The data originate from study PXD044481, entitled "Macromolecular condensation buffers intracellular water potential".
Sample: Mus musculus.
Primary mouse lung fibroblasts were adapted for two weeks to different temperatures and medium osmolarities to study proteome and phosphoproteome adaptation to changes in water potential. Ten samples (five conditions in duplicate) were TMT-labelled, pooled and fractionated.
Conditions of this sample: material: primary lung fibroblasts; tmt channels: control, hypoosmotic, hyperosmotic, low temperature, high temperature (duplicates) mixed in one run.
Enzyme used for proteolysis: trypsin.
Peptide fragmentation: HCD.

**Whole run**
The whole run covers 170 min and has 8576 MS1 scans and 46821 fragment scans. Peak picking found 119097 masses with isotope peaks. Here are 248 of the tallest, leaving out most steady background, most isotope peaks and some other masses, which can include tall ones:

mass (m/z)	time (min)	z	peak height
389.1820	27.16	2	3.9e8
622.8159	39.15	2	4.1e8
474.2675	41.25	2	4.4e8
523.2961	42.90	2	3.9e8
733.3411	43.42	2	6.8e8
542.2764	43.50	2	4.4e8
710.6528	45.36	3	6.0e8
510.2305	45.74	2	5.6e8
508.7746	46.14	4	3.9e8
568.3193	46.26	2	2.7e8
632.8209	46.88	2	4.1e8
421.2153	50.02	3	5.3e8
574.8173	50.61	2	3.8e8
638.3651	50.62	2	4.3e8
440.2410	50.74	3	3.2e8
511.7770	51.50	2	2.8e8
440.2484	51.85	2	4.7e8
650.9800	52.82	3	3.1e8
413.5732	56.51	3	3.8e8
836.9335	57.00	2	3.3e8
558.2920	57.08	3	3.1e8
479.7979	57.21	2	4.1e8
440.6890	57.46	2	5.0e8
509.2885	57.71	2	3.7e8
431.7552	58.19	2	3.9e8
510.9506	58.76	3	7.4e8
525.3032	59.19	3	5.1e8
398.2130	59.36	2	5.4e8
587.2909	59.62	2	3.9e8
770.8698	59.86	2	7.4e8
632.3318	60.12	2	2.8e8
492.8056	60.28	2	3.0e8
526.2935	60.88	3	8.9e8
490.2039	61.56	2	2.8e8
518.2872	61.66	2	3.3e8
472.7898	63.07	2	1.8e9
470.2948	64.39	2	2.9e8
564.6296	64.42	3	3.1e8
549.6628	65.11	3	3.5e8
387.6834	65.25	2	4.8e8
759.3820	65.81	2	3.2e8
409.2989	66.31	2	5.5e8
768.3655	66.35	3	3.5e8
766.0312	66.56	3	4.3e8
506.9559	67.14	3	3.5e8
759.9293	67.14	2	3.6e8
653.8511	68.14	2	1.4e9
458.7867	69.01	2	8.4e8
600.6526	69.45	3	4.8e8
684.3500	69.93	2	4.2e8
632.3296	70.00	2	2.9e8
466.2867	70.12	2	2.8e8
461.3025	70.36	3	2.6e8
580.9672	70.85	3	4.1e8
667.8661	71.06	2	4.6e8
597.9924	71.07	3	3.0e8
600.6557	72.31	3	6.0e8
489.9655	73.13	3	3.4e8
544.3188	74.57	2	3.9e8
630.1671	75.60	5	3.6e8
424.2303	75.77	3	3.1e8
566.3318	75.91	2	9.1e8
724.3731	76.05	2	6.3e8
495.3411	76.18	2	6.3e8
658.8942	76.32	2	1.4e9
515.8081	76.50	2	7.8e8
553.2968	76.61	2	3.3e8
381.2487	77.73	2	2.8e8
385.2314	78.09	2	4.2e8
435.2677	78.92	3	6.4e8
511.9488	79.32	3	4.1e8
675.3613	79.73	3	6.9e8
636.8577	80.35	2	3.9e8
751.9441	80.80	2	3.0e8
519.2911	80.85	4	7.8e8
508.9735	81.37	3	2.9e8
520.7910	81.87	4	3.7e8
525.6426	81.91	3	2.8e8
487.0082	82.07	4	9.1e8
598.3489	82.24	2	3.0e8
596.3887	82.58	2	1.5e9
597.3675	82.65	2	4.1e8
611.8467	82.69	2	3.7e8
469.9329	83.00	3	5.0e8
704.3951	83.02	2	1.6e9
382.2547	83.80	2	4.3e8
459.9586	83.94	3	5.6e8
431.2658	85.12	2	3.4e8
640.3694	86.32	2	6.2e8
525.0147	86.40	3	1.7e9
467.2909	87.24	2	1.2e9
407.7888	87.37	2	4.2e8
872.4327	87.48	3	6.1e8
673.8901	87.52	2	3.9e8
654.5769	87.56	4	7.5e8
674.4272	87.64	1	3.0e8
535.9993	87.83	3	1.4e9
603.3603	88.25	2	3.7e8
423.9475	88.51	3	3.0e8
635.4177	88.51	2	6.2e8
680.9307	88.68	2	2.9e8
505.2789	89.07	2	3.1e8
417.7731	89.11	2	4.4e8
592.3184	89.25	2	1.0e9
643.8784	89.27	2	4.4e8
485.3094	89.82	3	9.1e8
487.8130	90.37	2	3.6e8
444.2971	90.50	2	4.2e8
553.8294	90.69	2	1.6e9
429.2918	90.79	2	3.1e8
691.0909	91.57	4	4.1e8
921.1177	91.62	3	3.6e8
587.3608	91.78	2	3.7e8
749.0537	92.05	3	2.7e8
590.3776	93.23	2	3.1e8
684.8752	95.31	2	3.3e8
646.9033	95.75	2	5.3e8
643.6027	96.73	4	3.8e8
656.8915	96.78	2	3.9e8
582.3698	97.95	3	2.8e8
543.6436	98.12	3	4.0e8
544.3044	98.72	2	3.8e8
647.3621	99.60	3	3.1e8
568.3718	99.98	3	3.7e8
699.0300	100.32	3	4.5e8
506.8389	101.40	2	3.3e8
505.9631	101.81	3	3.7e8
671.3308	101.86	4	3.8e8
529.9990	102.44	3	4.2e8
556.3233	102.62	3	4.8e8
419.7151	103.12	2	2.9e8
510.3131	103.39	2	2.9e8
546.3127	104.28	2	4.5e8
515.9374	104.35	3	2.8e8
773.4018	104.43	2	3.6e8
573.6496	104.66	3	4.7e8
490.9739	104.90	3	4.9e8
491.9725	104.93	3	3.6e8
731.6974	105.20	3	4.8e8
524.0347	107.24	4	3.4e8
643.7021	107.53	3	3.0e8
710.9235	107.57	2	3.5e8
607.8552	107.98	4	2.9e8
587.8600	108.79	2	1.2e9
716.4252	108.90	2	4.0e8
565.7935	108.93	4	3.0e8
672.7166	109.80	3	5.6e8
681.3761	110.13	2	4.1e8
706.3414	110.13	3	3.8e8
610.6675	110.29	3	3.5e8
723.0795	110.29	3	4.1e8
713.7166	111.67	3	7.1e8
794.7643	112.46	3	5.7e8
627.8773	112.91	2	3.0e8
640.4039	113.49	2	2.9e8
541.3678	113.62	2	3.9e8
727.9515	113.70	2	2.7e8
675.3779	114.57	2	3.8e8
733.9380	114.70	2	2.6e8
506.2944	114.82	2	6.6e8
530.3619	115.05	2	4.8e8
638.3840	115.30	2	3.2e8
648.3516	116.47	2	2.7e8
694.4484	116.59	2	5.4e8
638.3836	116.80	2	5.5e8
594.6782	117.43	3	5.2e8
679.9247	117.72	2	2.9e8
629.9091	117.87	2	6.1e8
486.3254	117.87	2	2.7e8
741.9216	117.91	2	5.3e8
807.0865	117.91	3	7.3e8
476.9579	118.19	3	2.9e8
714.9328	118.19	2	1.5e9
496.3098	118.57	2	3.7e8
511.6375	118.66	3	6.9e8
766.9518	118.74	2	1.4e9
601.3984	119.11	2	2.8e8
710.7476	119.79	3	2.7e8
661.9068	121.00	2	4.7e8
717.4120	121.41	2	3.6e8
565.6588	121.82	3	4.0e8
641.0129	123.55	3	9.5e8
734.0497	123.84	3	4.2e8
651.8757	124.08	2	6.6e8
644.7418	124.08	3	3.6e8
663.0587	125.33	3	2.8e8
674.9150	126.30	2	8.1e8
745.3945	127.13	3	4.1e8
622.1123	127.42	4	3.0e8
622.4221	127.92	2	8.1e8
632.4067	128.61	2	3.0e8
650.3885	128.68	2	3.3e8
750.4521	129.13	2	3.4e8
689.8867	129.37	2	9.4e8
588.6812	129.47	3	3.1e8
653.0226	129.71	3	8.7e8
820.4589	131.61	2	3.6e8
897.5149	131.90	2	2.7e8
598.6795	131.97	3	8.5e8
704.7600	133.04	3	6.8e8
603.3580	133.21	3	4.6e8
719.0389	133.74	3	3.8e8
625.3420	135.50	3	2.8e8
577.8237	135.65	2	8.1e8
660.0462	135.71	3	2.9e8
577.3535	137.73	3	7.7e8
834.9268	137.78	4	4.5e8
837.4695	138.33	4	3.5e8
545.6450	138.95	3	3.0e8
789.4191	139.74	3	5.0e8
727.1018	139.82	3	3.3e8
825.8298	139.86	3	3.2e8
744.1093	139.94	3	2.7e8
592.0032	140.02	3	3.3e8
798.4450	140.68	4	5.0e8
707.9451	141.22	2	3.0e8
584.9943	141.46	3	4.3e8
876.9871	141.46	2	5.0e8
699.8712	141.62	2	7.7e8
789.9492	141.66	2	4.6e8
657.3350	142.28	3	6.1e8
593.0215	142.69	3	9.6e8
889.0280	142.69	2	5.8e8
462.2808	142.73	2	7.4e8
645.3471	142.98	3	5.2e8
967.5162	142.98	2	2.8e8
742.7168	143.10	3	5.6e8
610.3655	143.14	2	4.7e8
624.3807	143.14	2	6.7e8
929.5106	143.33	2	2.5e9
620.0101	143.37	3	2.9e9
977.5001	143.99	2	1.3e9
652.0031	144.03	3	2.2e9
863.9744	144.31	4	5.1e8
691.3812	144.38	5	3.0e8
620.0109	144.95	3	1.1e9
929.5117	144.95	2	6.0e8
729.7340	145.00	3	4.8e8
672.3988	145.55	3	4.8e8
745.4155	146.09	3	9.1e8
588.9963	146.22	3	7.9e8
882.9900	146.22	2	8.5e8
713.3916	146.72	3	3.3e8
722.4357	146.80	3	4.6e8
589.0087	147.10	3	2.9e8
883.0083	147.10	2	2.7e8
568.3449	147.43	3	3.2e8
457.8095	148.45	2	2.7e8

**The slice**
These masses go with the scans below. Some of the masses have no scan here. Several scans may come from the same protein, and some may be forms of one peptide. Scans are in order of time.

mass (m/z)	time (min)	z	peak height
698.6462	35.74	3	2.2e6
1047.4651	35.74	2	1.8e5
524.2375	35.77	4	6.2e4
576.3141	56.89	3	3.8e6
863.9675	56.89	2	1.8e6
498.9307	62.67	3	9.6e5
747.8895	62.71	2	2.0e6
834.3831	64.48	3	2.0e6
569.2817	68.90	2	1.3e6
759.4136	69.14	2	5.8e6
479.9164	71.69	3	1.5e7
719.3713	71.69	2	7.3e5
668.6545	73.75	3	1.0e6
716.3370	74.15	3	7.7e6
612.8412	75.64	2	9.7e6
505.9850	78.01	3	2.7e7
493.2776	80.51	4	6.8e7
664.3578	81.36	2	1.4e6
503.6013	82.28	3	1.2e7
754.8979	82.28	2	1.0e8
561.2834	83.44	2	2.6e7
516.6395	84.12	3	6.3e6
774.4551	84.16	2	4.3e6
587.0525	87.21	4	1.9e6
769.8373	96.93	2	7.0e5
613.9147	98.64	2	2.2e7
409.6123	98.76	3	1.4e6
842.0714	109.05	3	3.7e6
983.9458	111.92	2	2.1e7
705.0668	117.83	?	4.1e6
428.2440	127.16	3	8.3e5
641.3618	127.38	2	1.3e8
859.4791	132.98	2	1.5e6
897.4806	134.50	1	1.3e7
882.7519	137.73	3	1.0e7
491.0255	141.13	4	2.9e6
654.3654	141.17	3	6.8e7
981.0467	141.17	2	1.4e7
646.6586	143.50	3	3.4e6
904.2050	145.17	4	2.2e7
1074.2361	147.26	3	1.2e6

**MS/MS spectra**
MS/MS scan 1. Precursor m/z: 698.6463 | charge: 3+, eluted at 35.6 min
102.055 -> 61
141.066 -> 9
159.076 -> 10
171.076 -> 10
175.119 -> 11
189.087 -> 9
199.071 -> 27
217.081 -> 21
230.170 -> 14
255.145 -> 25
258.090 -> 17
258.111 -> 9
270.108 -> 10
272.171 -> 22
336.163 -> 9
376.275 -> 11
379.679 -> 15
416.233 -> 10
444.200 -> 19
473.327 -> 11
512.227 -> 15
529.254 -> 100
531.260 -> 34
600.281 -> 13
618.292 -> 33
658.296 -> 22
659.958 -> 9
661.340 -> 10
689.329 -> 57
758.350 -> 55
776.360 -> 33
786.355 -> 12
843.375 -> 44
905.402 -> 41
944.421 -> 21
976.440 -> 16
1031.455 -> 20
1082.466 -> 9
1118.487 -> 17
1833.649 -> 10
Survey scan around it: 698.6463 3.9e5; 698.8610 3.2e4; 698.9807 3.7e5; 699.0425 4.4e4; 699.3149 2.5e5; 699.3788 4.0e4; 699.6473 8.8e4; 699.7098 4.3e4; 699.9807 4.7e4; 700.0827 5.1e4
Candidates:
  (tmt)-ADDSASEASSTGQEPC(cam)PR | high
Fragment ions:
529.254	y4
102.055	E immonium
689.329	b5
758.350	b6-H2O
843.375	y7
905.402	b7
531.260	b3
618.292	b4
776.360	b6
199.071	int(SE-H2O)
255.145	y2-NH3
658.296	y5
272.171	y2
944.421	y8
217.081	int(SE)
1031.455	y9
1118.487	y10
258.090	int(PC(cam))
976.440	b8
512.227	y4-NH3
230.170	tag ion
600.281	b4-H2O
786.355	y6
175.119	y1
416.233	b2
171.076	int(ST-H2O)
159.076	int(SA)
141.066	int(SA-H2O)
189.087	int(ST)

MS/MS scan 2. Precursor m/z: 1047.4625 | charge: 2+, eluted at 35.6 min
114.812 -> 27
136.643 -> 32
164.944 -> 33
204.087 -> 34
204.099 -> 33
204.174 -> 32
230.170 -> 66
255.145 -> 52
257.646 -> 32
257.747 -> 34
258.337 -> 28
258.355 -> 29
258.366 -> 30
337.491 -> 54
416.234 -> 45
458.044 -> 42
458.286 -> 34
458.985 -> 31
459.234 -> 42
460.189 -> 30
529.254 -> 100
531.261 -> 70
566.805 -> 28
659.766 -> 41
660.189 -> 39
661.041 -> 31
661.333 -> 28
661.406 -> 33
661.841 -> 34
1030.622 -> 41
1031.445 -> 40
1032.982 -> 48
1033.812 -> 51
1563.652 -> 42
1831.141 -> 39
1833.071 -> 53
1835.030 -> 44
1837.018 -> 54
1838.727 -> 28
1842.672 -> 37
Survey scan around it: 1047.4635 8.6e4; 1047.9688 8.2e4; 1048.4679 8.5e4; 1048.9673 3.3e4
The same neutral mass as scan 1, in a different charge state and at about the same time. The peaks in common include that scan's b2, b3, y4 and y9.
Candidates:
  (tmt)-ADDSASEASSTGQEPC(cam)PR | low
Fragment ions:
529.254	y4
531.261	b3
230.170	tag ion
255.145	y2-NH3
416.234	b2
1563.652	y15
1031.445	y9

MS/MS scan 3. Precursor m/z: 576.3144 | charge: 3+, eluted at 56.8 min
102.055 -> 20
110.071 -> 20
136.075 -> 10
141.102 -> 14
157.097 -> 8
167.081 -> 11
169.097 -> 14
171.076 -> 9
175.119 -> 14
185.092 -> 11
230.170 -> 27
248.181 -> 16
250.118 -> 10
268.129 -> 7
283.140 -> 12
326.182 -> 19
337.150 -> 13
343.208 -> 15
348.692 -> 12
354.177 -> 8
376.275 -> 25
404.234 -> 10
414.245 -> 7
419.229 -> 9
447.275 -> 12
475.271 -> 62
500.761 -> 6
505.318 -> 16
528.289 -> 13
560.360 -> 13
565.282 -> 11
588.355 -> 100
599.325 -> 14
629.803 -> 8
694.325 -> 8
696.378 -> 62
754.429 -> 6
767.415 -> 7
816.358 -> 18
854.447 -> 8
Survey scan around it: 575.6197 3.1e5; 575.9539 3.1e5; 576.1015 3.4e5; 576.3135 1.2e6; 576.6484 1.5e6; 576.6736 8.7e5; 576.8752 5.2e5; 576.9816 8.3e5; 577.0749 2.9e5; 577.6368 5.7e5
Candidates:
  (tmt)-SSALPSTSAPANAPAR | high
Fragment ions:
588.355	b4
475.271	b3
696.378	y7
230.170	tag ion
326.182	y3-NH3
343.208	y3
599.325	y6
175.119	y1
169.097	int(AP)
141.102	int(AP-CO)
528.289	y5
560.360	a4
283.140	int(PAN)
447.275	a3
348.692	y7²⁺
185.092	int(PS)
167.081	int(PS-H2O)
404.234	b2
157.097	int(PS-CO)
354.177	int(APAN)
854.447	y9
414.245	y4
767.415	y8
754.429	b6-H2O

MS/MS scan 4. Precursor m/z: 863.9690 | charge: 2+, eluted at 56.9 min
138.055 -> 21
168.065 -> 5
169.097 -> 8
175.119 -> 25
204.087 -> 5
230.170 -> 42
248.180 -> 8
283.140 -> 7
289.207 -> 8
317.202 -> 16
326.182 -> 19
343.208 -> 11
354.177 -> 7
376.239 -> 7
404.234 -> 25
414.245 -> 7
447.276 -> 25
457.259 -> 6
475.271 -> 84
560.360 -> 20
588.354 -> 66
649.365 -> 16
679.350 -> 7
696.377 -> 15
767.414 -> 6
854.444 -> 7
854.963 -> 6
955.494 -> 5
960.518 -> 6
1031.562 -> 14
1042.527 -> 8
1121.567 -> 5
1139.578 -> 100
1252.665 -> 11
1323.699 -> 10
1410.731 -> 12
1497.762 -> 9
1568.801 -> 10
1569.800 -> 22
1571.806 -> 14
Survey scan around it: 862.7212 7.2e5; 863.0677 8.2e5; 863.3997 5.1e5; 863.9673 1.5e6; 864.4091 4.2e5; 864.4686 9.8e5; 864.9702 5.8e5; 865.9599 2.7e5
Same neutral mass as scan 3, at another charge and at about the same time. Recurring here: scan 3's b3, b4, y1, y3, y4, y7, y8 and y9.
Candidates:
  (tmt)-SSALPSTSAPANAPAR | high
Fragment ions:
1139.578	y12
475.271	b3
588.354	b4
230.170	tag ion
447.276	a3
404.234	b2
175.119	y1
560.360	a4
326.182	y3-NH3
317.202	b1
696.377	y7
1031.562	b9
1410.731	y15
1252.665	y13
343.208	y3
1323.699	y14
1042.527	y11
169.097	int(AP)
289.207	a1
283.140	int(PAN)
354.177	int(APAN)
414.245	y4
679.350	y7-NH3
376.239	a2
854.444	y9
960.518	b8
457.259	b3-H2O
854.963	precursor-H2O²⁺
767.414	y8
1121.567	y12-H2O
955.494	y10

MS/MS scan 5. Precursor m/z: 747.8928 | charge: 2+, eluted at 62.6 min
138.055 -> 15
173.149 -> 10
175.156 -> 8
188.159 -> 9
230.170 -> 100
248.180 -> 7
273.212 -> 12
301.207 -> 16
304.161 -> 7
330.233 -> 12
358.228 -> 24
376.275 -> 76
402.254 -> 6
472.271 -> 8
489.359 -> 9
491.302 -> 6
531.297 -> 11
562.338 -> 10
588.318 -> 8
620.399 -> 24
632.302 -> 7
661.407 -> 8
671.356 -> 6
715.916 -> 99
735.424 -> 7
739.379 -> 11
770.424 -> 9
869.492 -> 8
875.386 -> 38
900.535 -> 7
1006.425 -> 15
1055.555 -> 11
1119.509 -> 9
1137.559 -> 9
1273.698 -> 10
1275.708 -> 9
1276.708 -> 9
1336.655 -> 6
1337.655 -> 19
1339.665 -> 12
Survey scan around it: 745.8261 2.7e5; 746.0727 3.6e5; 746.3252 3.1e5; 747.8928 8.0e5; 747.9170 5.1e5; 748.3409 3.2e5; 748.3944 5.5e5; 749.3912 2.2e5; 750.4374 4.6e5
Candidates:
  (tmt)-QNC(cam)QDMIK(tmt) | high
Fragment ions:
230.170	tag ion
376.275	y1
875.386	b5
620.399	y3
358.228	b1
1006.425	b6
330.233	a1
739.379	precursor-NH3²⁺
1119.509	b7
489.359	y2
1137.559	y7
472.271	b2
735.424	y4
632.302	b3

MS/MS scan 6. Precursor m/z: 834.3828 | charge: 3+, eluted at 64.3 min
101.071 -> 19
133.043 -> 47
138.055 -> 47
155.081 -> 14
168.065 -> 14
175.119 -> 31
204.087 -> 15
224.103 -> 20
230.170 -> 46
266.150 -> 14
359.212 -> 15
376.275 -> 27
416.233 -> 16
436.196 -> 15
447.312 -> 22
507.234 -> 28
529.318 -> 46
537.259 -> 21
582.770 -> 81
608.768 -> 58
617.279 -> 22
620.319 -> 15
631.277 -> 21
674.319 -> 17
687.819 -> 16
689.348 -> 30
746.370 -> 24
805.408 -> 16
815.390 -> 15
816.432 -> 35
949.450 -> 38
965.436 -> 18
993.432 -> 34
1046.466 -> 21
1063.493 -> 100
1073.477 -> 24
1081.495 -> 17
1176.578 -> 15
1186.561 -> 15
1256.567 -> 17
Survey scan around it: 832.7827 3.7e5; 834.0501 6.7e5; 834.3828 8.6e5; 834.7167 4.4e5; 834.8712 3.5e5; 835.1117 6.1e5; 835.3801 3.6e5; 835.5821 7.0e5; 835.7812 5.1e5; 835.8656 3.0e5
Candidates:
  (tmt)-EGIC(cam)GSC(cam)AM(ox)NINGGNTLAC(cam)TR | fairly high
Fragment ions:
1063.493	y10
133.043	C(cam) immonium
529.318	b3
230.170	tag ion
949.450	y9
993.432	b7
175.119	y1
689.348	b4
507.234	y4
746.370	b5
1046.466	b8-H2O
965.436	a7
416.233	b2
1176.578	y11
620.319	y5
359.212	b1
436.196	y3
815.390	b6-H2O

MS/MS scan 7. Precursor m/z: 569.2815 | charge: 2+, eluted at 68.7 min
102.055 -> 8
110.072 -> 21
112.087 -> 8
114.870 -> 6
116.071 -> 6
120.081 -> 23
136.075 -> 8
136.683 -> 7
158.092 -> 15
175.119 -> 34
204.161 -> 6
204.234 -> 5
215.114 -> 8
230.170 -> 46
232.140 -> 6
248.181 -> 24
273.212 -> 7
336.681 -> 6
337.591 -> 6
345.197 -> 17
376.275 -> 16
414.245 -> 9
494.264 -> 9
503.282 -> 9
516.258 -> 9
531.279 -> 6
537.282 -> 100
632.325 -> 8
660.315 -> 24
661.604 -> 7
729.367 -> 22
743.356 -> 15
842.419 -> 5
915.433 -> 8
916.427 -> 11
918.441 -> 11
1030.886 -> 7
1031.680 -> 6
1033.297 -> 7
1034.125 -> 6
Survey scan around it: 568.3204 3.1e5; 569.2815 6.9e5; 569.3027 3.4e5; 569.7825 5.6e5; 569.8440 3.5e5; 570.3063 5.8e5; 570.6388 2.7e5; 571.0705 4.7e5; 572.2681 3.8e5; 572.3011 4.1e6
Candidates:
  (tmt)-DWEM(ox)VGR | high
Fragment ions:
537.282	precursor-CH4SO²⁺
230.170	tag ion
175.119	y1
660.315	b3
729.367	y6-CH4SO
345.197	b1
743.356	b4-CH4SO
158.092	y1-NH3
414.245	y4-CH4SO
503.282	a2
102.055	E immonium
215.114	y2-NH3
112.087	R-NH3 immonium
632.325	a3
531.279	b2
232.140	y2
842.419	b5-CH4SO

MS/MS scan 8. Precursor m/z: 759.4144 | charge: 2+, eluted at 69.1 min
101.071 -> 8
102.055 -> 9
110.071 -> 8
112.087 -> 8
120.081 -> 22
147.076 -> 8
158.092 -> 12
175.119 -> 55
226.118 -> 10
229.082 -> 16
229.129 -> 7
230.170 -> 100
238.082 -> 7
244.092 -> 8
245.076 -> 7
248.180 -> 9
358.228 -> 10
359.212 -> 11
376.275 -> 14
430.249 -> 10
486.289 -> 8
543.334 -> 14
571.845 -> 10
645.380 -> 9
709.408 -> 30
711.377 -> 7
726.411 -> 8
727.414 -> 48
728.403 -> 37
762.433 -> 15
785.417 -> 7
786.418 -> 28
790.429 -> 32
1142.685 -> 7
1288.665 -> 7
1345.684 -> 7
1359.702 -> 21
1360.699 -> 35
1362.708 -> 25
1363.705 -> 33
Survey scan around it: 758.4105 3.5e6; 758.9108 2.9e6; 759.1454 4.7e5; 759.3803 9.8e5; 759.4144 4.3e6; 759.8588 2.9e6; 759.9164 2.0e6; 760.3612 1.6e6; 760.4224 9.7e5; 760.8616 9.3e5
Candidates: no confident match

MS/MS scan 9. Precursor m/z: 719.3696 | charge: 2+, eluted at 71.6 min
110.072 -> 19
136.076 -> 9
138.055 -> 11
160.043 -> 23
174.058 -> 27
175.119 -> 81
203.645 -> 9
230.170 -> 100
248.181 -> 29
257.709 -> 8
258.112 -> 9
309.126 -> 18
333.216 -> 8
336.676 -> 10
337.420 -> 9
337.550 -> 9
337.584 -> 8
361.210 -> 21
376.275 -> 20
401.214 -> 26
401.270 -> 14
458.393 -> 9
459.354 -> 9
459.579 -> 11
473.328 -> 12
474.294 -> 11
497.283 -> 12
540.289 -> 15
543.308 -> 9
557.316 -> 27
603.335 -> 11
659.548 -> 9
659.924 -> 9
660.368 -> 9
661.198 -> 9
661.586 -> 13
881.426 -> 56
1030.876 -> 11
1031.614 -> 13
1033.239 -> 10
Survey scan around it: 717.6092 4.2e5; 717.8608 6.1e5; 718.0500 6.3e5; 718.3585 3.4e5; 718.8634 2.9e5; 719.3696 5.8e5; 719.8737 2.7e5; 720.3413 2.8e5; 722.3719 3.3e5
Candidates:
  (tmt)-MIEYDPERR | high
Fragment ions:
230.170	tag ion
175.119	y1
881.426	b5
557.316	y4
361.210	b1
540.289	y4-NH3
474.294	b2
603.335	b3
336.676	y5²⁺
136.076	Y immonium
333.216	a1

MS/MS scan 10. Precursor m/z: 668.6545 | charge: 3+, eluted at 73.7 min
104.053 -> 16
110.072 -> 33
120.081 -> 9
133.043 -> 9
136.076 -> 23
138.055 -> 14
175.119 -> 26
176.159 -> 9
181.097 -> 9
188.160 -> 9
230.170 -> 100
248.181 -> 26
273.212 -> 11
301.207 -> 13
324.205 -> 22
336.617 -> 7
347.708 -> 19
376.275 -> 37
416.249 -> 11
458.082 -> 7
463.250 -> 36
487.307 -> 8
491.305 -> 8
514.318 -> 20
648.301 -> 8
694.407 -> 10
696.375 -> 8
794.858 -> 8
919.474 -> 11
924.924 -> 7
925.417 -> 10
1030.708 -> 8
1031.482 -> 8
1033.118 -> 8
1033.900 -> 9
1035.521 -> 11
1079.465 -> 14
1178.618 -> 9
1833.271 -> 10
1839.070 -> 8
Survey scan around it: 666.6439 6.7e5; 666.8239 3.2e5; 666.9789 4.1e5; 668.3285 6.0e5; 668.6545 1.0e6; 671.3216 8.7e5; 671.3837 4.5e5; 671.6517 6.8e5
Candidates:
  (tmt)-WC(cam)GTTEDYDRDK(tmt) | fairly high
Fragment ions:
230.170	tag ion
376.275	y1
463.250	y5²⁺
136.076	Y immonium
324.205	y3²⁺
1079.465	b7
416.249	b1
133.043	C(cam) immonium
794.858	y11²⁺
491.305	y2

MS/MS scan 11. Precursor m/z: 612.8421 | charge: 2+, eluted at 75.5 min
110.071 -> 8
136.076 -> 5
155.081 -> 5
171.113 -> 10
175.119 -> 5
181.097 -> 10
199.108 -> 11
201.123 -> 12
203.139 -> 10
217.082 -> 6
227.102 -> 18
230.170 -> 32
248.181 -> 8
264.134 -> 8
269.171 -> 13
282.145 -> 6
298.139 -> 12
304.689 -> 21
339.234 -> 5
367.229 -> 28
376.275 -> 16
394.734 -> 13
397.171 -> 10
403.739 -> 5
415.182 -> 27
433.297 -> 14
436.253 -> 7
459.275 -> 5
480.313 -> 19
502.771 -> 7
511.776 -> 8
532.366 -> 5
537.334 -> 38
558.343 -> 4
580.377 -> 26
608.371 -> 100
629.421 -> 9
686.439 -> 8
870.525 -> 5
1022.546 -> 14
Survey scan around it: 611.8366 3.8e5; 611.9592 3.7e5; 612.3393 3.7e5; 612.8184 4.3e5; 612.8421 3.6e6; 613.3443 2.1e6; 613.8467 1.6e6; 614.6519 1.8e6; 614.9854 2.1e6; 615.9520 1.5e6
Candidates:
  (tmt)-HLGAPTTDLA | high
Fragment ions:
608.371	b4
537.334	b3
230.170	tag ion
367.229	b1
415.182	int(PTTD)
580.377	a4
480.313	b2
1022.546	b8
394.734	b6-H2O²⁺
199.108	int(PT)
171.113	int(LG)
203.139	y2
181.097	int(PT-H2O)
110.071	H immonium
511.776	b8²⁺
502.771	b8-H2O²⁺
217.082	int(TD)
403.739	b6²⁺
339.234	a1

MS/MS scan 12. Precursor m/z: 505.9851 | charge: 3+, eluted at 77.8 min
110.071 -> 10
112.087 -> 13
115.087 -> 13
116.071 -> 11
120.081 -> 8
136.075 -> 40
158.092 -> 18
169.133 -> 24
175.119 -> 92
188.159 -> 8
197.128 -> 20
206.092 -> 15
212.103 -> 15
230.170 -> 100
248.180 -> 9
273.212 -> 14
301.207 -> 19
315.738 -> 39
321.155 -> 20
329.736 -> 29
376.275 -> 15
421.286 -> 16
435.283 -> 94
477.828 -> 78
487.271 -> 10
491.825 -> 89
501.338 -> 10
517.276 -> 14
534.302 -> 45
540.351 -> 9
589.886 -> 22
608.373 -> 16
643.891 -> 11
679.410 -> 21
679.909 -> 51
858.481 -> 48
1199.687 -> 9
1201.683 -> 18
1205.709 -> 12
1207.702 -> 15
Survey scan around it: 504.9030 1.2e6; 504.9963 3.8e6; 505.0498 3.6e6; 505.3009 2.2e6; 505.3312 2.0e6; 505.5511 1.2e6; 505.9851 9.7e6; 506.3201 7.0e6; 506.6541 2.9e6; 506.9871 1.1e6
Candidates:
  (tmt)-AK(tmt)PNIPVYR | high
Fragment ions:
230.170	tag ion
435.283	b4²⁺
175.119	y1
491.825	b5²⁺
858.481	y7
534.302	y4
136.075	Y immonium
329.736	b2²⁺
169.133	int(PV-CO)
589.886	b7²⁺
197.128	int(PV)
321.155	y2-NH3
301.207	b1
158.092	y1-NH3
608.373	y8²⁺
212.103	int(PN)
517.276	y4-NH3
273.212	a1
112.087	R-NH3 immonium
540.351	b6²⁺

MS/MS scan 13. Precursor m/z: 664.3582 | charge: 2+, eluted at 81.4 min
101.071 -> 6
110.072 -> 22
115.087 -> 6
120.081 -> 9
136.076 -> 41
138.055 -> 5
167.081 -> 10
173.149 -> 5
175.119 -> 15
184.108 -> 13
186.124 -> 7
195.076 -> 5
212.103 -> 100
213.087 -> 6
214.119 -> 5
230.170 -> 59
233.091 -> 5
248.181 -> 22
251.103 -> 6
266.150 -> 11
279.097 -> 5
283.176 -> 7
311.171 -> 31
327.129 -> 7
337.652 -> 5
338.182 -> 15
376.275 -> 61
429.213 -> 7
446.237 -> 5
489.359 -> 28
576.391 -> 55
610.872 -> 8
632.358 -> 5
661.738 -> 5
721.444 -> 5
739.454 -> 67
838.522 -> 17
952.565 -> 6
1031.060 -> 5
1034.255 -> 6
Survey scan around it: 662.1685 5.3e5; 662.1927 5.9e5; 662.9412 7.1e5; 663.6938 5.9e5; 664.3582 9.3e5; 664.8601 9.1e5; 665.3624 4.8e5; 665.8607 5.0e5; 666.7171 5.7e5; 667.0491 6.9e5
Candidates:
  YDPNVYSIK(tmt) | high
Fragment ions:
212.103	int(PN)
739.454	y4
376.275	y1
230.170	tag ion
576.391	y3
136.076	Y immonium
311.171	int(PNV)
489.359	y2
838.522	y5
184.108	int(PN-CO)
186.124	int(NV-CO)
327.129	int(DPN)
213.087	int(DP)
952.565	y6
251.103	a2
721.444	y4-H2O
214.119	int(NV)
279.097	b2

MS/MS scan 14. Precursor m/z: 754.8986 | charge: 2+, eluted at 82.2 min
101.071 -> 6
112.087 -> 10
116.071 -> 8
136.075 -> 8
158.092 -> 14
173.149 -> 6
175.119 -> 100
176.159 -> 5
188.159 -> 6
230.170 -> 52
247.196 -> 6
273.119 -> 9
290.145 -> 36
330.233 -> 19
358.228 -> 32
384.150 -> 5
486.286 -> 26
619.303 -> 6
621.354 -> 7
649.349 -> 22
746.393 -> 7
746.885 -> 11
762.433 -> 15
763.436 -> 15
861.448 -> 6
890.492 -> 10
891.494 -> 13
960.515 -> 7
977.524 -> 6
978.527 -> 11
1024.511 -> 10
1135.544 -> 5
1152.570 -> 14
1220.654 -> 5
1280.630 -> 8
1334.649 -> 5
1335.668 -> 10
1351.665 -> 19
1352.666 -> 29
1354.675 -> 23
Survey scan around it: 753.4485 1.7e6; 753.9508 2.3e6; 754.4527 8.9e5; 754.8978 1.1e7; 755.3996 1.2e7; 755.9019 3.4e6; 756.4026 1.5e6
Candidates:
  (tmt)-QQYLQSIEDR | high
Fragment ions:
175.119	y1
230.170	tag ion
290.145	y2
358.228	b1
486.286	b2
649.349	b3
330.233	a1
762.433	b4
158.092	y1-NH3
112.087	R-NH3 immonium
890.492	b5
273.119	y2-NH3
136.075	Y immonium
621.354	a3
101.071	Q immonium
977.524	b6
619.303	y5

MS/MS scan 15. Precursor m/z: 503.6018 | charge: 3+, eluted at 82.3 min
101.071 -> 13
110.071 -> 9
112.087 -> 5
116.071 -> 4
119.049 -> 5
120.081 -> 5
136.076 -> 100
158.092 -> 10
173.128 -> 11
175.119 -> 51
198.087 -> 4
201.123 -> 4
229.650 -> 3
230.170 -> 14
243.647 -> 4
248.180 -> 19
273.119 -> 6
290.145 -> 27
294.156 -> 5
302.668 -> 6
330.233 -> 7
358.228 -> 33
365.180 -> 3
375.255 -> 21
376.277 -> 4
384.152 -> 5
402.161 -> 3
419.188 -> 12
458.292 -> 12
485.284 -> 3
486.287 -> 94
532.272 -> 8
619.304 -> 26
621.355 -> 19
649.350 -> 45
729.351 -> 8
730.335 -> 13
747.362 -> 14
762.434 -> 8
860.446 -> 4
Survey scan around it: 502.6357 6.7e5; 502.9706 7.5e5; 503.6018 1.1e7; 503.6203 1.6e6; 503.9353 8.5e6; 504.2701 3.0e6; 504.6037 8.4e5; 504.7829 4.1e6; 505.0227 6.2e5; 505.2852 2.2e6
Same neutral mass as scan 14, at another charge and at about the same time. Shared peaks include that scan's b1, b2, b3, b4, y1, y2 and y5.
Candidates:
  (tmt)-QQYLQSIEDR | high
Fragment ions:
136.076	Y immonium
486.287	b2
175.119	y1
649.350	b3
358.228	b1
290.145	y2
619.304	y5
621.355	a3
747.362	y6
230.170	tag ion
101.071	Q immonium
730.335	y6-NH3
419.188	y3
458.292	a2
173.128	int(SI-CO)
158.092	y1-NH3
762.434	b4
729.351	y6-H2O
532.272	y4
330.233	a1
273.119	y2-NH3
112.087	R-NH3 immonium
201.123	int(SI)
860.446	y7
365.180	y6-H2O²⁺
402.161	y3-NH3

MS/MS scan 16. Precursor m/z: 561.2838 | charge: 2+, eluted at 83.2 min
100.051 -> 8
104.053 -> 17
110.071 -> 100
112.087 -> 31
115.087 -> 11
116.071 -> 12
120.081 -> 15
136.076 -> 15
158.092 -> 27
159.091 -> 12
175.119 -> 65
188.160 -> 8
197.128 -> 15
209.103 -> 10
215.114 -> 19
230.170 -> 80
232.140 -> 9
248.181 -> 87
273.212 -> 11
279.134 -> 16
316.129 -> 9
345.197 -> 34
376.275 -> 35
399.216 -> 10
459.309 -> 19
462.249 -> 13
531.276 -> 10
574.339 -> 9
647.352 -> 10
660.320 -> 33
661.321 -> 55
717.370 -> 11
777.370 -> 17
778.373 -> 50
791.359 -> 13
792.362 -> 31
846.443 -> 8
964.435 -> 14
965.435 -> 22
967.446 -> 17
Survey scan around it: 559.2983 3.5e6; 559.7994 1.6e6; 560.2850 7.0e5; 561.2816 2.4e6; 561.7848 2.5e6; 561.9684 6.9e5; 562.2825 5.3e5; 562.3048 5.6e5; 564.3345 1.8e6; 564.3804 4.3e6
Relative to scan 7, this peptide measures about 16.00 Da lighter. Recurring here: that scan's b1, b2, b3, y1 and y2.
Candidates:
  (tmt)-DWEMVGR | high
Fragment ions:
230.170	tag ion
175.119	y1
345.197	b1
660.320	b3
112.087	R-NH3 immonium
158.092	y1-NH3
215.114	y2-NH3
104.053	M immonium
777.370	y6
462.249	y4
791.359	b4
159.091	W immonium
531.276	b2
232.140	y2

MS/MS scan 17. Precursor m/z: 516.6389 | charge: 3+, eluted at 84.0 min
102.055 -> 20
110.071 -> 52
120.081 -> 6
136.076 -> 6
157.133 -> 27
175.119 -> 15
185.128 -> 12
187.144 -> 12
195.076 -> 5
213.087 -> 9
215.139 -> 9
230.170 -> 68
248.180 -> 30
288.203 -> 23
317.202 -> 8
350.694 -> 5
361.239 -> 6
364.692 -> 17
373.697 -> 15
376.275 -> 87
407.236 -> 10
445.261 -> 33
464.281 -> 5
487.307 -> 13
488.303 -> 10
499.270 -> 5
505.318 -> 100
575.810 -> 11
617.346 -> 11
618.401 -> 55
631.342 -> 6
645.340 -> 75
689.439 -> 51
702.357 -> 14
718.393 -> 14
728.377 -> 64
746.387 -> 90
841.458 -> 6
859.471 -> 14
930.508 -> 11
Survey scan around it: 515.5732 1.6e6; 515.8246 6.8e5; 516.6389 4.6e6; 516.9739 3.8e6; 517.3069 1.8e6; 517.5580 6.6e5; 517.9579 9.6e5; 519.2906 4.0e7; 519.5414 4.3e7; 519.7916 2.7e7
Candidates:
  (tmt)-SQAETIALEK(tmt) | high
Fragment ions:
505.318	y2
746.387	b5
376.275	y1
645.340	b4
230.170	tag ion
728.377	b5-H2O
618.401	y3
689.439	y4
445.261	b2
157.133	int(IA-CO)
102.055	E immonium
859.471	b6
718.393	a5
487.307	y2-H2O
187.144	int(TI-CO)
185.128	int(IA)
930.508	b7
617.346	a4
488.303	a3
215.139	int(TI)
317.202	b1
841.458	b6-H2O
499.270	b3-NH3

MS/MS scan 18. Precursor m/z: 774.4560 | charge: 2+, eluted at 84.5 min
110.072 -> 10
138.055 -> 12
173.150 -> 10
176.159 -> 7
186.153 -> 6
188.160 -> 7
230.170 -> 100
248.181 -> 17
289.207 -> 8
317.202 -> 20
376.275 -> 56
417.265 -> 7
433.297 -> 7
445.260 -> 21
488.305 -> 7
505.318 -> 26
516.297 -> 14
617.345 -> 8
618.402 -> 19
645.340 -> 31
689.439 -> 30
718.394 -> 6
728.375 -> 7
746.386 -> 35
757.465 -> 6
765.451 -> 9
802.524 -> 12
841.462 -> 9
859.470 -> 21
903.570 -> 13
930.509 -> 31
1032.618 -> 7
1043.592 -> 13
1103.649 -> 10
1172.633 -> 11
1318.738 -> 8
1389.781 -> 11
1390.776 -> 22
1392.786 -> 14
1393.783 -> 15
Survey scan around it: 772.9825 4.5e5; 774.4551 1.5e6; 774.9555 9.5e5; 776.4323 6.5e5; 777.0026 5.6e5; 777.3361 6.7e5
The same neutral mass as scan 17, in a different charge state. Shared peaks include that scan's b4, b5, b6, b7, y1, y2, y3 and y4.
Candidates:
  (tmt)-SQAETIALEK(tmt) | high
Fragment ions:
230.170	tag ion
376.275	y1
746.386	b5
930.509	b7
645.340	b4
689.439	y4
505.318	y2
859.470	b6
445.260	b2
317.202	b1
618.402	y3
516.297	b3
1043.592	b8
903.570	y6
802.524	y5
1172.633	b9
1103.649	y8
841.462	b6-H2O
765.451	precursor-H2O²⁺
289.207	a1
617.345	a4
417.265	a2
728.375	b5-H2O
1032.618	y7
488.305	a3
718.394	a5

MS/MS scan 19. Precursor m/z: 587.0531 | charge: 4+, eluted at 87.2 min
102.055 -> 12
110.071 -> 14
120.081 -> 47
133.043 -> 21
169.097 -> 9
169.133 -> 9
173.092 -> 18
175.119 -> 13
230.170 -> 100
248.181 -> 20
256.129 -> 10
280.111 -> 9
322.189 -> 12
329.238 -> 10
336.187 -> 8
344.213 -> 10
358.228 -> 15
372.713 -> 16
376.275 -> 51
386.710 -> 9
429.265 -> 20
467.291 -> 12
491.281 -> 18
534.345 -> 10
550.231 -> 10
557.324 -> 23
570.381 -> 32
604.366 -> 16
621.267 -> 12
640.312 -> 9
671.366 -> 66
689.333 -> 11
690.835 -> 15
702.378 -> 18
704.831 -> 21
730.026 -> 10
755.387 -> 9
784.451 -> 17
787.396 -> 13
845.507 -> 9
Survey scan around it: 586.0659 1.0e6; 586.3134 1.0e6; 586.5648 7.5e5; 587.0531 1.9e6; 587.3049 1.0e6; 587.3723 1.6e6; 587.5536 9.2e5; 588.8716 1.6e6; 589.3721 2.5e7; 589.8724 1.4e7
Candidates:
  (tmt)-QEREPVGTC(cam)FLQDGTK(tmt) + a sodium ion in place of a proton (+21.982 Da) (site open) | low
Fragment ions:
230.170	tag ion
376.275	y1
120.081	F immonium
133.043	C(cam) immonium
358.228	b1
787.396	y12²⁺
102.055	E immonium
322.189	b3²⁺
689.333	y10²⁺
534.345	y3
755.387	b4-NH3
386.710	b4²⁺

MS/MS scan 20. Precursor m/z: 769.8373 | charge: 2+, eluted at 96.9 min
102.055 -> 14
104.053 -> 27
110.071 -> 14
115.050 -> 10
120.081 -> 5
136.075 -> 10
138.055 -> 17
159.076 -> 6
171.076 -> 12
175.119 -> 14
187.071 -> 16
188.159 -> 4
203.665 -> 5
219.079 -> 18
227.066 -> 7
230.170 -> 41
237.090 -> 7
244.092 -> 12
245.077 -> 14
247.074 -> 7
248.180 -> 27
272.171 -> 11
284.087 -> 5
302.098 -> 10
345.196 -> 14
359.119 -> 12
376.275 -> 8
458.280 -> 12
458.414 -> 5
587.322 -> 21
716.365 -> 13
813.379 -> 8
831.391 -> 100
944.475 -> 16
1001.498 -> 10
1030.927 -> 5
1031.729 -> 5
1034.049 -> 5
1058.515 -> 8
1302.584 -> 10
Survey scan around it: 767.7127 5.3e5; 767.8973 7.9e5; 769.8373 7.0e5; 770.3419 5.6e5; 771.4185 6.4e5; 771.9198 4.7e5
Candidates:
  (tmt)-DLEEDLGGEDMS | high
Fragment ions:
831.391	b5
230.170	tag ion
104.053	M immonium
587.322	b3
219.079	y2-H2O
944.475	b6
187.071	int(GE)
345.196	b1
245.077	int(ED)
102.055	E immonium
716.365	b4
359.119	int(GGED)
244.092	int(GGE)
458.280	b2
1001.498	b7
1302.584	b10
115.050	int(GG)
302.098	int(GED)
1058.515	b8
813.379	b5-H2O
237.090	y2
247.074	int(DM)
227.066	int(ED-H2O)
159.076	int(GE-CO)
284.087	int(GED-H2O)

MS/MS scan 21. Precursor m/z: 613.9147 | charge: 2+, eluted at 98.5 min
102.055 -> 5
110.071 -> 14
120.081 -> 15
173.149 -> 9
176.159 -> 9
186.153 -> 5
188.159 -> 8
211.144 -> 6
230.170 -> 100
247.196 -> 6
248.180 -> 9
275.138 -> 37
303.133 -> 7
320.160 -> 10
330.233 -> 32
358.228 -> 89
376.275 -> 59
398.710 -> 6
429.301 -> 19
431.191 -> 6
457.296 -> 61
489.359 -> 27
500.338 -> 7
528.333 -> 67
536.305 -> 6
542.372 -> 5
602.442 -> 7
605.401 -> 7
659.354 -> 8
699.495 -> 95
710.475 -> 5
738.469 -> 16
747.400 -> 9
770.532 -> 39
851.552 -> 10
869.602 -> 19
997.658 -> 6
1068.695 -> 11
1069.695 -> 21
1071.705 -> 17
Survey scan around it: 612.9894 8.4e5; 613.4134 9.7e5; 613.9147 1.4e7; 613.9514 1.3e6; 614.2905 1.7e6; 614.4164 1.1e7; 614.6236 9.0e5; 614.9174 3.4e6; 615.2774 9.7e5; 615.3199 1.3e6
Candidates:
  (tmt)-QVAPLLK(tmt) | high
Fragment ions:
230.170	tag ion
699.495	y4
358.228	b1
528.333	b3
457.296	b2
376.275	y1
770.532	y5
330.233	a1
489.359	y2
869.602	y6
429.301	a2
738.469	b5
851.552	b6
500.338	a3
605.401	precursor-NH3²⁺
602.442	y3
211.144	int(PL)
710.475	a5

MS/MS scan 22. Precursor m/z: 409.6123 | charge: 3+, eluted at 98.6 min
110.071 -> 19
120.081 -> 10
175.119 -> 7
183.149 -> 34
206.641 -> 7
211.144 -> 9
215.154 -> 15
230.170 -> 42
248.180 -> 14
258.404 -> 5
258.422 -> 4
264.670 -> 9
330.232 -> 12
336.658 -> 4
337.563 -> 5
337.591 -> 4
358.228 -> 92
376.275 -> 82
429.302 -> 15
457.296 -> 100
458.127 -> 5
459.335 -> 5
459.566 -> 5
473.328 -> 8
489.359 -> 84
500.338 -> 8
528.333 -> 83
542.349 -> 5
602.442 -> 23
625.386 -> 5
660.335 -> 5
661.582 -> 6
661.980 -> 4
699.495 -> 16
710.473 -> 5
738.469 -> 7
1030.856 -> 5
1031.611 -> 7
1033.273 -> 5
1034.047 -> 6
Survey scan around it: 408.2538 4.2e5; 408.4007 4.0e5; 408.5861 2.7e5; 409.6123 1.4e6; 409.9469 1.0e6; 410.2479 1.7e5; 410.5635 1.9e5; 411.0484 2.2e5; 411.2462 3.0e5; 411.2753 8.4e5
Same neutral mass as scan 21, at another charge and at about the same time. Recurring here: scan 21's b1, b2, b3, b5, y1, y2, y3 and y4.
Candidates:
  (tmt)-QVAPLLK(tmt) | high
Fragment ions:
457.296	b2
358.228	b1
489.359	y2
528.333	b3
376.275	y1
230.170	tag ion
183.149	int(PL-CO)
602.442	y3
699.495	y4
429.302	a2
330.232	a1
211.144	int(PL)
500.338	a3
738.469	b5
710.473	a5
625.386	b4

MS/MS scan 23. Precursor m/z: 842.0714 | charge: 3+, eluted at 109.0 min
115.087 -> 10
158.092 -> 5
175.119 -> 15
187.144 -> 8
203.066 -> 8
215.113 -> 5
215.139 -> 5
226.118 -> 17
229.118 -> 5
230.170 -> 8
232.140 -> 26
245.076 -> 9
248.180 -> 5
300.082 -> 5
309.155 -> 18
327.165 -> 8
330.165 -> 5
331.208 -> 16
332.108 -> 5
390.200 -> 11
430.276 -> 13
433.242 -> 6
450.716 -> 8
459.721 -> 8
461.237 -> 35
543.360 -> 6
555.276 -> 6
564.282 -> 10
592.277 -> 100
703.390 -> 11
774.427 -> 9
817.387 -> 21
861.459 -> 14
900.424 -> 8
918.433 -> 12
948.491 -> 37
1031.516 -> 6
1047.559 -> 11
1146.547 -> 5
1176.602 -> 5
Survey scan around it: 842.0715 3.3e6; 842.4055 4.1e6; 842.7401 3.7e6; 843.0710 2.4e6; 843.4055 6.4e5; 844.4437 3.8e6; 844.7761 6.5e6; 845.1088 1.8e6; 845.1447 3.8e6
Candidates:
  (tmt)-C(cam)AMPQTLDSDEVSSAC(cam)IVVGR | high
Fragment ions:
592.277	b3
948.491	y9
461.237	b2
232.140	y2
817.387	b5
309.155	int(PQT-H2O)
226.118	int(PQ)
331.208	y3
175.119	y1
861.459	y8
430.276	y4
918.433	b6
1047.559	y10
390.200	b1
703.390	y6
564.282	a3
774.427	y7
245.076	int(DE)
900.424	b6-H2O
203.066	int(DS)
327.165	int(PQT)
230.170	tag ion
187.144	int(TL-CO)
555.276	int(PQTLD)
433.242	a2
543.360	y5
1031.516	b7
158.092	y1-NH3
1176.602	y11
332.108	int(SDE)
215.113	y2-NH3
1146.547	b8
215.139	int(TL)
330.165	int(TLD)
229.118	int(LD)

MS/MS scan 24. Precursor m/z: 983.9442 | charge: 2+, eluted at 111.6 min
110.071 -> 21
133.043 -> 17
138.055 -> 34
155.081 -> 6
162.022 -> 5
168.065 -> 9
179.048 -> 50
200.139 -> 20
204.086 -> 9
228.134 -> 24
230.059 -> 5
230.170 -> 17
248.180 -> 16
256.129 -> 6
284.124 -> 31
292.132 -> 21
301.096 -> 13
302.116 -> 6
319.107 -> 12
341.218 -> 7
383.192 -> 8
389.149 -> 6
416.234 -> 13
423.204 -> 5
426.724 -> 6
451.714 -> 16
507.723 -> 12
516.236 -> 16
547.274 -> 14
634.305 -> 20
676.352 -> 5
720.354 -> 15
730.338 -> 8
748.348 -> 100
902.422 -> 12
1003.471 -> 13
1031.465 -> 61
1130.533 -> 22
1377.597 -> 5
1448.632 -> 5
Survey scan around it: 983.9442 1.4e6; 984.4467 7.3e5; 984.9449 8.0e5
Candidates: unidentified

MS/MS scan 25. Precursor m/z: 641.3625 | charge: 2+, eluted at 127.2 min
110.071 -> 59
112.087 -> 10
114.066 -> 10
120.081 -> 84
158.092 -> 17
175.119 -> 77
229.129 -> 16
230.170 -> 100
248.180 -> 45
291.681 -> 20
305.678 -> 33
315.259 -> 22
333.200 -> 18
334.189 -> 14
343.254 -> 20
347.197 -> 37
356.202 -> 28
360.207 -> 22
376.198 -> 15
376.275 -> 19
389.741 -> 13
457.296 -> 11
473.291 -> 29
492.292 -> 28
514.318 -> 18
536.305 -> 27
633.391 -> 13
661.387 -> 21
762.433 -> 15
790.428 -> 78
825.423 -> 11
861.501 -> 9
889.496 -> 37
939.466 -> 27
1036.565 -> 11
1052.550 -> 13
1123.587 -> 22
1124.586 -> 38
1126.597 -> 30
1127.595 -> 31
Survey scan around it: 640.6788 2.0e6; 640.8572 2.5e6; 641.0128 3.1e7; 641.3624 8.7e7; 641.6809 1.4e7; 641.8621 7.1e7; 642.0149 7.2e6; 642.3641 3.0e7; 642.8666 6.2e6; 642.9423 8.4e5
Candidates:
  (tmt)-LNGFEVFAR | high
Fragment ions:
230.170	tag ion
120.081	F immonium
790.428	b5
175.119	y1
889.496	b6
492.292	y4
939.466	y8
315.259	a1
661.387	b4
343.254	b1
514.318	b3
158.092	y1-NH3
229.129	y2-NH3
376.198	y3-NH3
762.433	a5
633.391	a4
825.423	y7
457.296	b2
1036.565	b7
112.087	R-NH3 immonium
861.501	a6

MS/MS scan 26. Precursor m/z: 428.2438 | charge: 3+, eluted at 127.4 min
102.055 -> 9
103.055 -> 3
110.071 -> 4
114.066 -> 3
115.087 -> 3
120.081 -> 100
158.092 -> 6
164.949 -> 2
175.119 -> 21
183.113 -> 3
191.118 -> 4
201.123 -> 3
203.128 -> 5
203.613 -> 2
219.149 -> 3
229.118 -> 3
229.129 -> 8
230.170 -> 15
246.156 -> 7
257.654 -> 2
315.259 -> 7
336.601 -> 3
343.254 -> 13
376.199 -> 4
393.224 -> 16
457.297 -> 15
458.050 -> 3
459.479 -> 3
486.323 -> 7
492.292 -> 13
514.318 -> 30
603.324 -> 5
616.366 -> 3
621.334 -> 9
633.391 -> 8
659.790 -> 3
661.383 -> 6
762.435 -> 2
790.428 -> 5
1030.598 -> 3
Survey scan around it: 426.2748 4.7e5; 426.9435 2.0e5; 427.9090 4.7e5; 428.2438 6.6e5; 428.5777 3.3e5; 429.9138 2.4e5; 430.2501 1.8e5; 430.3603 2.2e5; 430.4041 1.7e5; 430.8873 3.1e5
Candidates:
  (tmt)-LNGFEVFAR as its M+1 isotope | high
Fragment ions:
120.081	F immonium
514.318	b3
175.119	y1
393.224	y3
457.297	b2
230.170	tag ion
343.254	b1
492.292	y4
102.055	E immonium
621.334	y5
633.391	a4
229.129	y2-NH3
246.156	y2
315.259	a1
486.323	a3
661.383	b4
158.092	y1-NH3
603.324	y5-H2O
790.428	b5
376.199	y3-NH3
201.123	int(EV-CO)
229.118	int(EV)
762.435	a5

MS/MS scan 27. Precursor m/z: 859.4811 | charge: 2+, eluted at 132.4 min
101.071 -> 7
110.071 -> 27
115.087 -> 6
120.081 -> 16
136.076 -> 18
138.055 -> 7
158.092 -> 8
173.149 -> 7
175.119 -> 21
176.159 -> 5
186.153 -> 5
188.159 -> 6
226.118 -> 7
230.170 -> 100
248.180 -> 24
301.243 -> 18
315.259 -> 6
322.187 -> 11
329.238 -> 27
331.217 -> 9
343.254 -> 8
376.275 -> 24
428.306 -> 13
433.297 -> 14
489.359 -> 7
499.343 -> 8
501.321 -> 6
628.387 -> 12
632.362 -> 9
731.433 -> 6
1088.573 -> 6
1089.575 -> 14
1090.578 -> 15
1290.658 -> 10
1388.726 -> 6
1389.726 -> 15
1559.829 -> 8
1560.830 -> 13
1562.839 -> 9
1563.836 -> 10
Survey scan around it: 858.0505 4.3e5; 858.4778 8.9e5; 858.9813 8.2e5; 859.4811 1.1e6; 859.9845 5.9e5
Candidates:
  (tmt)-TLGMVYIYDGK(tmt) | high
Fragment ions:
230.170	tag ion
376.275	y1
136.076	Y immonium
433.297	y2
331.217	b1
632.362	b4
731.433	b5
501.321	b3

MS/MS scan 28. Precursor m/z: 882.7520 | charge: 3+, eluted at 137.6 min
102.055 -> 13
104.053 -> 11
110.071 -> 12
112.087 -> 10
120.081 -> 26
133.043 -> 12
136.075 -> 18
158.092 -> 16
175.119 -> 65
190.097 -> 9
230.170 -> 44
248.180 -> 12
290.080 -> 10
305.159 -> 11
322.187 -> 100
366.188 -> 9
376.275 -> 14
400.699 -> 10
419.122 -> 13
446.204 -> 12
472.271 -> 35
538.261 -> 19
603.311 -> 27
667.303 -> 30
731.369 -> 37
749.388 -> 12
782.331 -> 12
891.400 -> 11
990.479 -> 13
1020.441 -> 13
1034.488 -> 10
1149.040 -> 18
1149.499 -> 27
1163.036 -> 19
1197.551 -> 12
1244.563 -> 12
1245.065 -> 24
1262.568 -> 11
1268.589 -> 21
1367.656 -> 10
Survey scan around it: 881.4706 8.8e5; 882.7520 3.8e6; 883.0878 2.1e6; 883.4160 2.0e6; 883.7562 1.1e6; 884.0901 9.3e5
Candidates:
  (tmt)-GGQMQC(cam)EELVAYLRDESEFR | high
Fragment ions:
322.187	y2
175.119	y1
230.170	tag ion
731.369	b5
472.271	b3
667.303	y5
603.311	b4
120.081	F immonium
1268.589	y10-NH3
1163.036	b18²⁺
538.261	y4
136.075	Y immonium
158.092	y1-NH3
102.055	E immonium
990.479	b15²⁺
419.122	int(C(cam)EE)
1020.441	b7
782.331	y6
133.043	C(cam) immonium
1197.551	y9-NH3
1244.563	b9-H2O
749.388	y12²⁺
305.159	y2-NH3
104.053	M immonium
1262.568	b9
891.400	b6
1367.656	y11-NH3
290.080	int(C(cam)E)
112.087	R-NH3 immonium
1034.488	y8-NH3

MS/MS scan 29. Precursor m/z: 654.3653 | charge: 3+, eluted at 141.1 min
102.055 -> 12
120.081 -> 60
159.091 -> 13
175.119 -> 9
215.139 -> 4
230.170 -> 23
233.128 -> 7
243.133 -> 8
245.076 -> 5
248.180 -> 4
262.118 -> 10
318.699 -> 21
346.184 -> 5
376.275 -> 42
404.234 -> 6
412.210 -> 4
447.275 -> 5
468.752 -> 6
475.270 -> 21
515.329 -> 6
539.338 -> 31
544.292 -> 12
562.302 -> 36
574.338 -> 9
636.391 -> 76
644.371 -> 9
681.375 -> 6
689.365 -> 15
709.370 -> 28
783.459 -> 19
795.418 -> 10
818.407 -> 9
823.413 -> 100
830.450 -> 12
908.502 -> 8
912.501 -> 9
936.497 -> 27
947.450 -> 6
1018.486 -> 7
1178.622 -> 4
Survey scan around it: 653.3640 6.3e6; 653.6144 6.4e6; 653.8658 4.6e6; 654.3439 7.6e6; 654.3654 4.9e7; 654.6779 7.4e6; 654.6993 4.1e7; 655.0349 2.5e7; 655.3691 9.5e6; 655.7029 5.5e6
Candidates:
  (tmt)-SSASFNIIEFPYK(tmt) | high
Fragment ions:
823.413	b6
636.391	y3
120.081	F immonium
376.275	y1
562.302	b4
539.338	y2
709.370	b5
936.497	b7
230.170	tag ion
475.270	b3
318.699	y3²⁺
783.459	y4
544.292	b4-H2O
102.055	E immonium
795.418	a6
262.118	int(FN)
912.501	y5
243.133	int(IE)
908.502	a7
681.375	a5
404.234	b2
447.275	a3
215.139	int(IE-CO)
1178.622	b9

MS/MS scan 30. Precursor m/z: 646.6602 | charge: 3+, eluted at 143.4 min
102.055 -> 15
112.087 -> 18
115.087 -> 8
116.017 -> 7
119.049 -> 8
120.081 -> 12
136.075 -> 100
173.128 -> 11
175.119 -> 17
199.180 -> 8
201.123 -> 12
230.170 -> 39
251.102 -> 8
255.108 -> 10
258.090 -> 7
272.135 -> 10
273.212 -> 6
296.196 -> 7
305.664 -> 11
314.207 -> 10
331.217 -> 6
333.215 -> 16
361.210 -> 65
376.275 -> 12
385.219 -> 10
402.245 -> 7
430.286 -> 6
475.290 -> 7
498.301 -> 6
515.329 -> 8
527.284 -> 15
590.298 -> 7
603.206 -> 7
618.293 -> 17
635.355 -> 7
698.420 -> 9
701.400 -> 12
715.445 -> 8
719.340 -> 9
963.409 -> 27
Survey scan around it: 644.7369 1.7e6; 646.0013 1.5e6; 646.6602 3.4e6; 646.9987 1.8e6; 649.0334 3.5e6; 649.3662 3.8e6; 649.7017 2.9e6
Candidates: no reliable match

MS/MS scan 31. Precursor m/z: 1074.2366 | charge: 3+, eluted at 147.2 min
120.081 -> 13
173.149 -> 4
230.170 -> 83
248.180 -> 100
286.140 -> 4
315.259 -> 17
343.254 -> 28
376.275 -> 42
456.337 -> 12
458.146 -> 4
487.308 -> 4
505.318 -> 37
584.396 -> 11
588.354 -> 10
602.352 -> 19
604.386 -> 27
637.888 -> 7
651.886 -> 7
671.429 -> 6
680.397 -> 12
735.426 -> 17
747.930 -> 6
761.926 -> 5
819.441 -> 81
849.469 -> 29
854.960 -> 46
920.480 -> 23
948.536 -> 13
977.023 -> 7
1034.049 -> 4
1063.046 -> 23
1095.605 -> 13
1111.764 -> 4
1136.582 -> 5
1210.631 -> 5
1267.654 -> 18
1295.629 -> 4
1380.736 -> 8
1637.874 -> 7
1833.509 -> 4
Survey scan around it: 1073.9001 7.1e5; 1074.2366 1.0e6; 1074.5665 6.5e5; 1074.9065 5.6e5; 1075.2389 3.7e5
Candidates: no confident match

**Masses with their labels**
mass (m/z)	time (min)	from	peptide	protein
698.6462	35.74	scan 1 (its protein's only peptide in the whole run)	(tmt)-ADDSASEASSTGQEPC(cam)PR	Klhdc4 (rests on one peptide)
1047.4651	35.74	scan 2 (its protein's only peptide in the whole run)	(tmt)-ADDSASEASSTGQEPC(cam)PR (uncertain)	Klhdc4, if the peptide is right (rests on one peptide)
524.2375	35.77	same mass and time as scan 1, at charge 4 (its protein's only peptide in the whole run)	(tmt)-ADDSASEASSTGQEPC(cam)PR	Klhdc4 (rests on one peptide)
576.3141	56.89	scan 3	(tmt)-SSALPSTSAPANAPAR	Cux1
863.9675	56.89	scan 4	(tmt)-SSALPSTSAPANAPAR	Cux1
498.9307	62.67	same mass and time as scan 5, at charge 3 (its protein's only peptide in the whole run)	(tmt)-QNC(cam)QDMIK(tmt)	Ccdc186 (rests on one peptide)
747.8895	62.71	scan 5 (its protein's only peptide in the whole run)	(tmt)-QNC(cam)QDMIK(tmt)	Ccdc186 (rests on one peptide)
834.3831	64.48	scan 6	(tmt)-EGIC(cam)GSC(cam)AM(ox)NINGGNTLAC(cam)TR	Sdhb
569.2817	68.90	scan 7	(tmt)-DWEM(ox)VGR	Galns
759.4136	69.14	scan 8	not assigned	-
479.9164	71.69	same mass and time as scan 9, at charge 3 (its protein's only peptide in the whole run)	(tmt)-MIEYDPERR	Dkc1 (rests on one peptide)
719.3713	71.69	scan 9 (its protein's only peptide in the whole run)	(tmt)-MIEYDPERR	Dkc1 (rests on one peptide)
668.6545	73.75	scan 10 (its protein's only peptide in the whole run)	(tmt)-WC(cam)GTTEDYDRDK(tmt)	Mmp2 (rests on one peptide)
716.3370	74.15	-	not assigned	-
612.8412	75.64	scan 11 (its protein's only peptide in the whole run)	(tmt)-HLGAPTTDLA	Sipa1 (rests on one peptide)
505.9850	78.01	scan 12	(tmt)-AK(tmt)PNIPVYR	Galns
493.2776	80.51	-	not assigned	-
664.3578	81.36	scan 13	YDPNVYSIK(tmt)	Itgav
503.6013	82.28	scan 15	(tmt)-QQYLQSIEDR	Sdhb
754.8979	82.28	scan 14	(tmt)-QQYLQSIEDR	Sdhb
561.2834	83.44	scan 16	(tmt)-DWEMVGR	Galns
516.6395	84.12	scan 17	(tmt)-SQAETIALEK(tmt)	Cux1
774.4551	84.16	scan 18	(tmt)-SQAETIALEK(tmt)	Cux1
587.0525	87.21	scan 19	(tmt)-QEREPVGTC(cam)FLQDGTK(tmt) plus a sodium ion in place of a proton (+21.982 Da), site not determined (only a guess)	Itgav, if the peptide is right
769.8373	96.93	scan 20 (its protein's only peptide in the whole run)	(tmt)-DLEEDLGGEDMS	Foxp4 (or a close relative) (rests on one peptide)
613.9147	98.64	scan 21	(tmt)-QVAPLLK(tmt)	Cux1
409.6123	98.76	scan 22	(tmt)-QVAPLLK(tmt)	Cux1
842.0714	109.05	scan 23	(tmt)-C(cam)AMPQTLDSDEVSSAC(cam)IVVGR	Fam234a
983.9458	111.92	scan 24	not assigned	-
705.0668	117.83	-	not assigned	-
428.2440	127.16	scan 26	(tmt)-LNGFEVFAR as its M+1 isotope	Itgav
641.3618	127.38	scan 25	(tmt)-LNGFEVFAR	Itgav
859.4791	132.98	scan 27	(tmt)-TLGMVYIYDGK(tmt)	Itgav
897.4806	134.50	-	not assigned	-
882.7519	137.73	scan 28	(tmt)-GGQMQC(cam)EELVAYLRDESEFR	Itgav
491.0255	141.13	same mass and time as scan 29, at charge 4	(tmt)-SSASFNIIEFPYK(tmt)	Itgav
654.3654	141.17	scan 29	(tmt)-SSASFNIIEFPYK(tmt)	Itgav
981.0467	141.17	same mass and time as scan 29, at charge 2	(tmt)-SSASFNIIEFPYK(tmt)	Itgav
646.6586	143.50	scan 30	not assigned	-
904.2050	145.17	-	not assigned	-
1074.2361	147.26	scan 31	not assigned	-

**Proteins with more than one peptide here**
- Scans 3, 4, 17, 18, 21 and 22: 3 peptides of Homeobox protein cut-like 1 (Cux1, P53564). These scans cover residues 52-58, 155-164 and 1449-1464 of its 1515 residues.
- Scans 6, 14 and 15: 2 peptides of Succinate dehydrogenase [ubiquinone] iron-sulfur subunit, mitochondrial (Sdhb, Q9CQA3). These scans cover residues 97-117 and 170-179 of its 282 residues.
- Scans 7, 12 and 16: 2 peptides of N-acetylgalactosamine-6-sulfatase (Galns, Q571E4). These scans cover residues 171-186 of its 520 residues.
- Scans 13, 25, 26, 27, 28 and 29: 5 peptides of Integrin alpha-V (Itgav, P43406). These scans cover residues 225-233, 279-289, 361-369, 560-579 and 948-960 of its 1044 residues. Scan 19 may belong here too.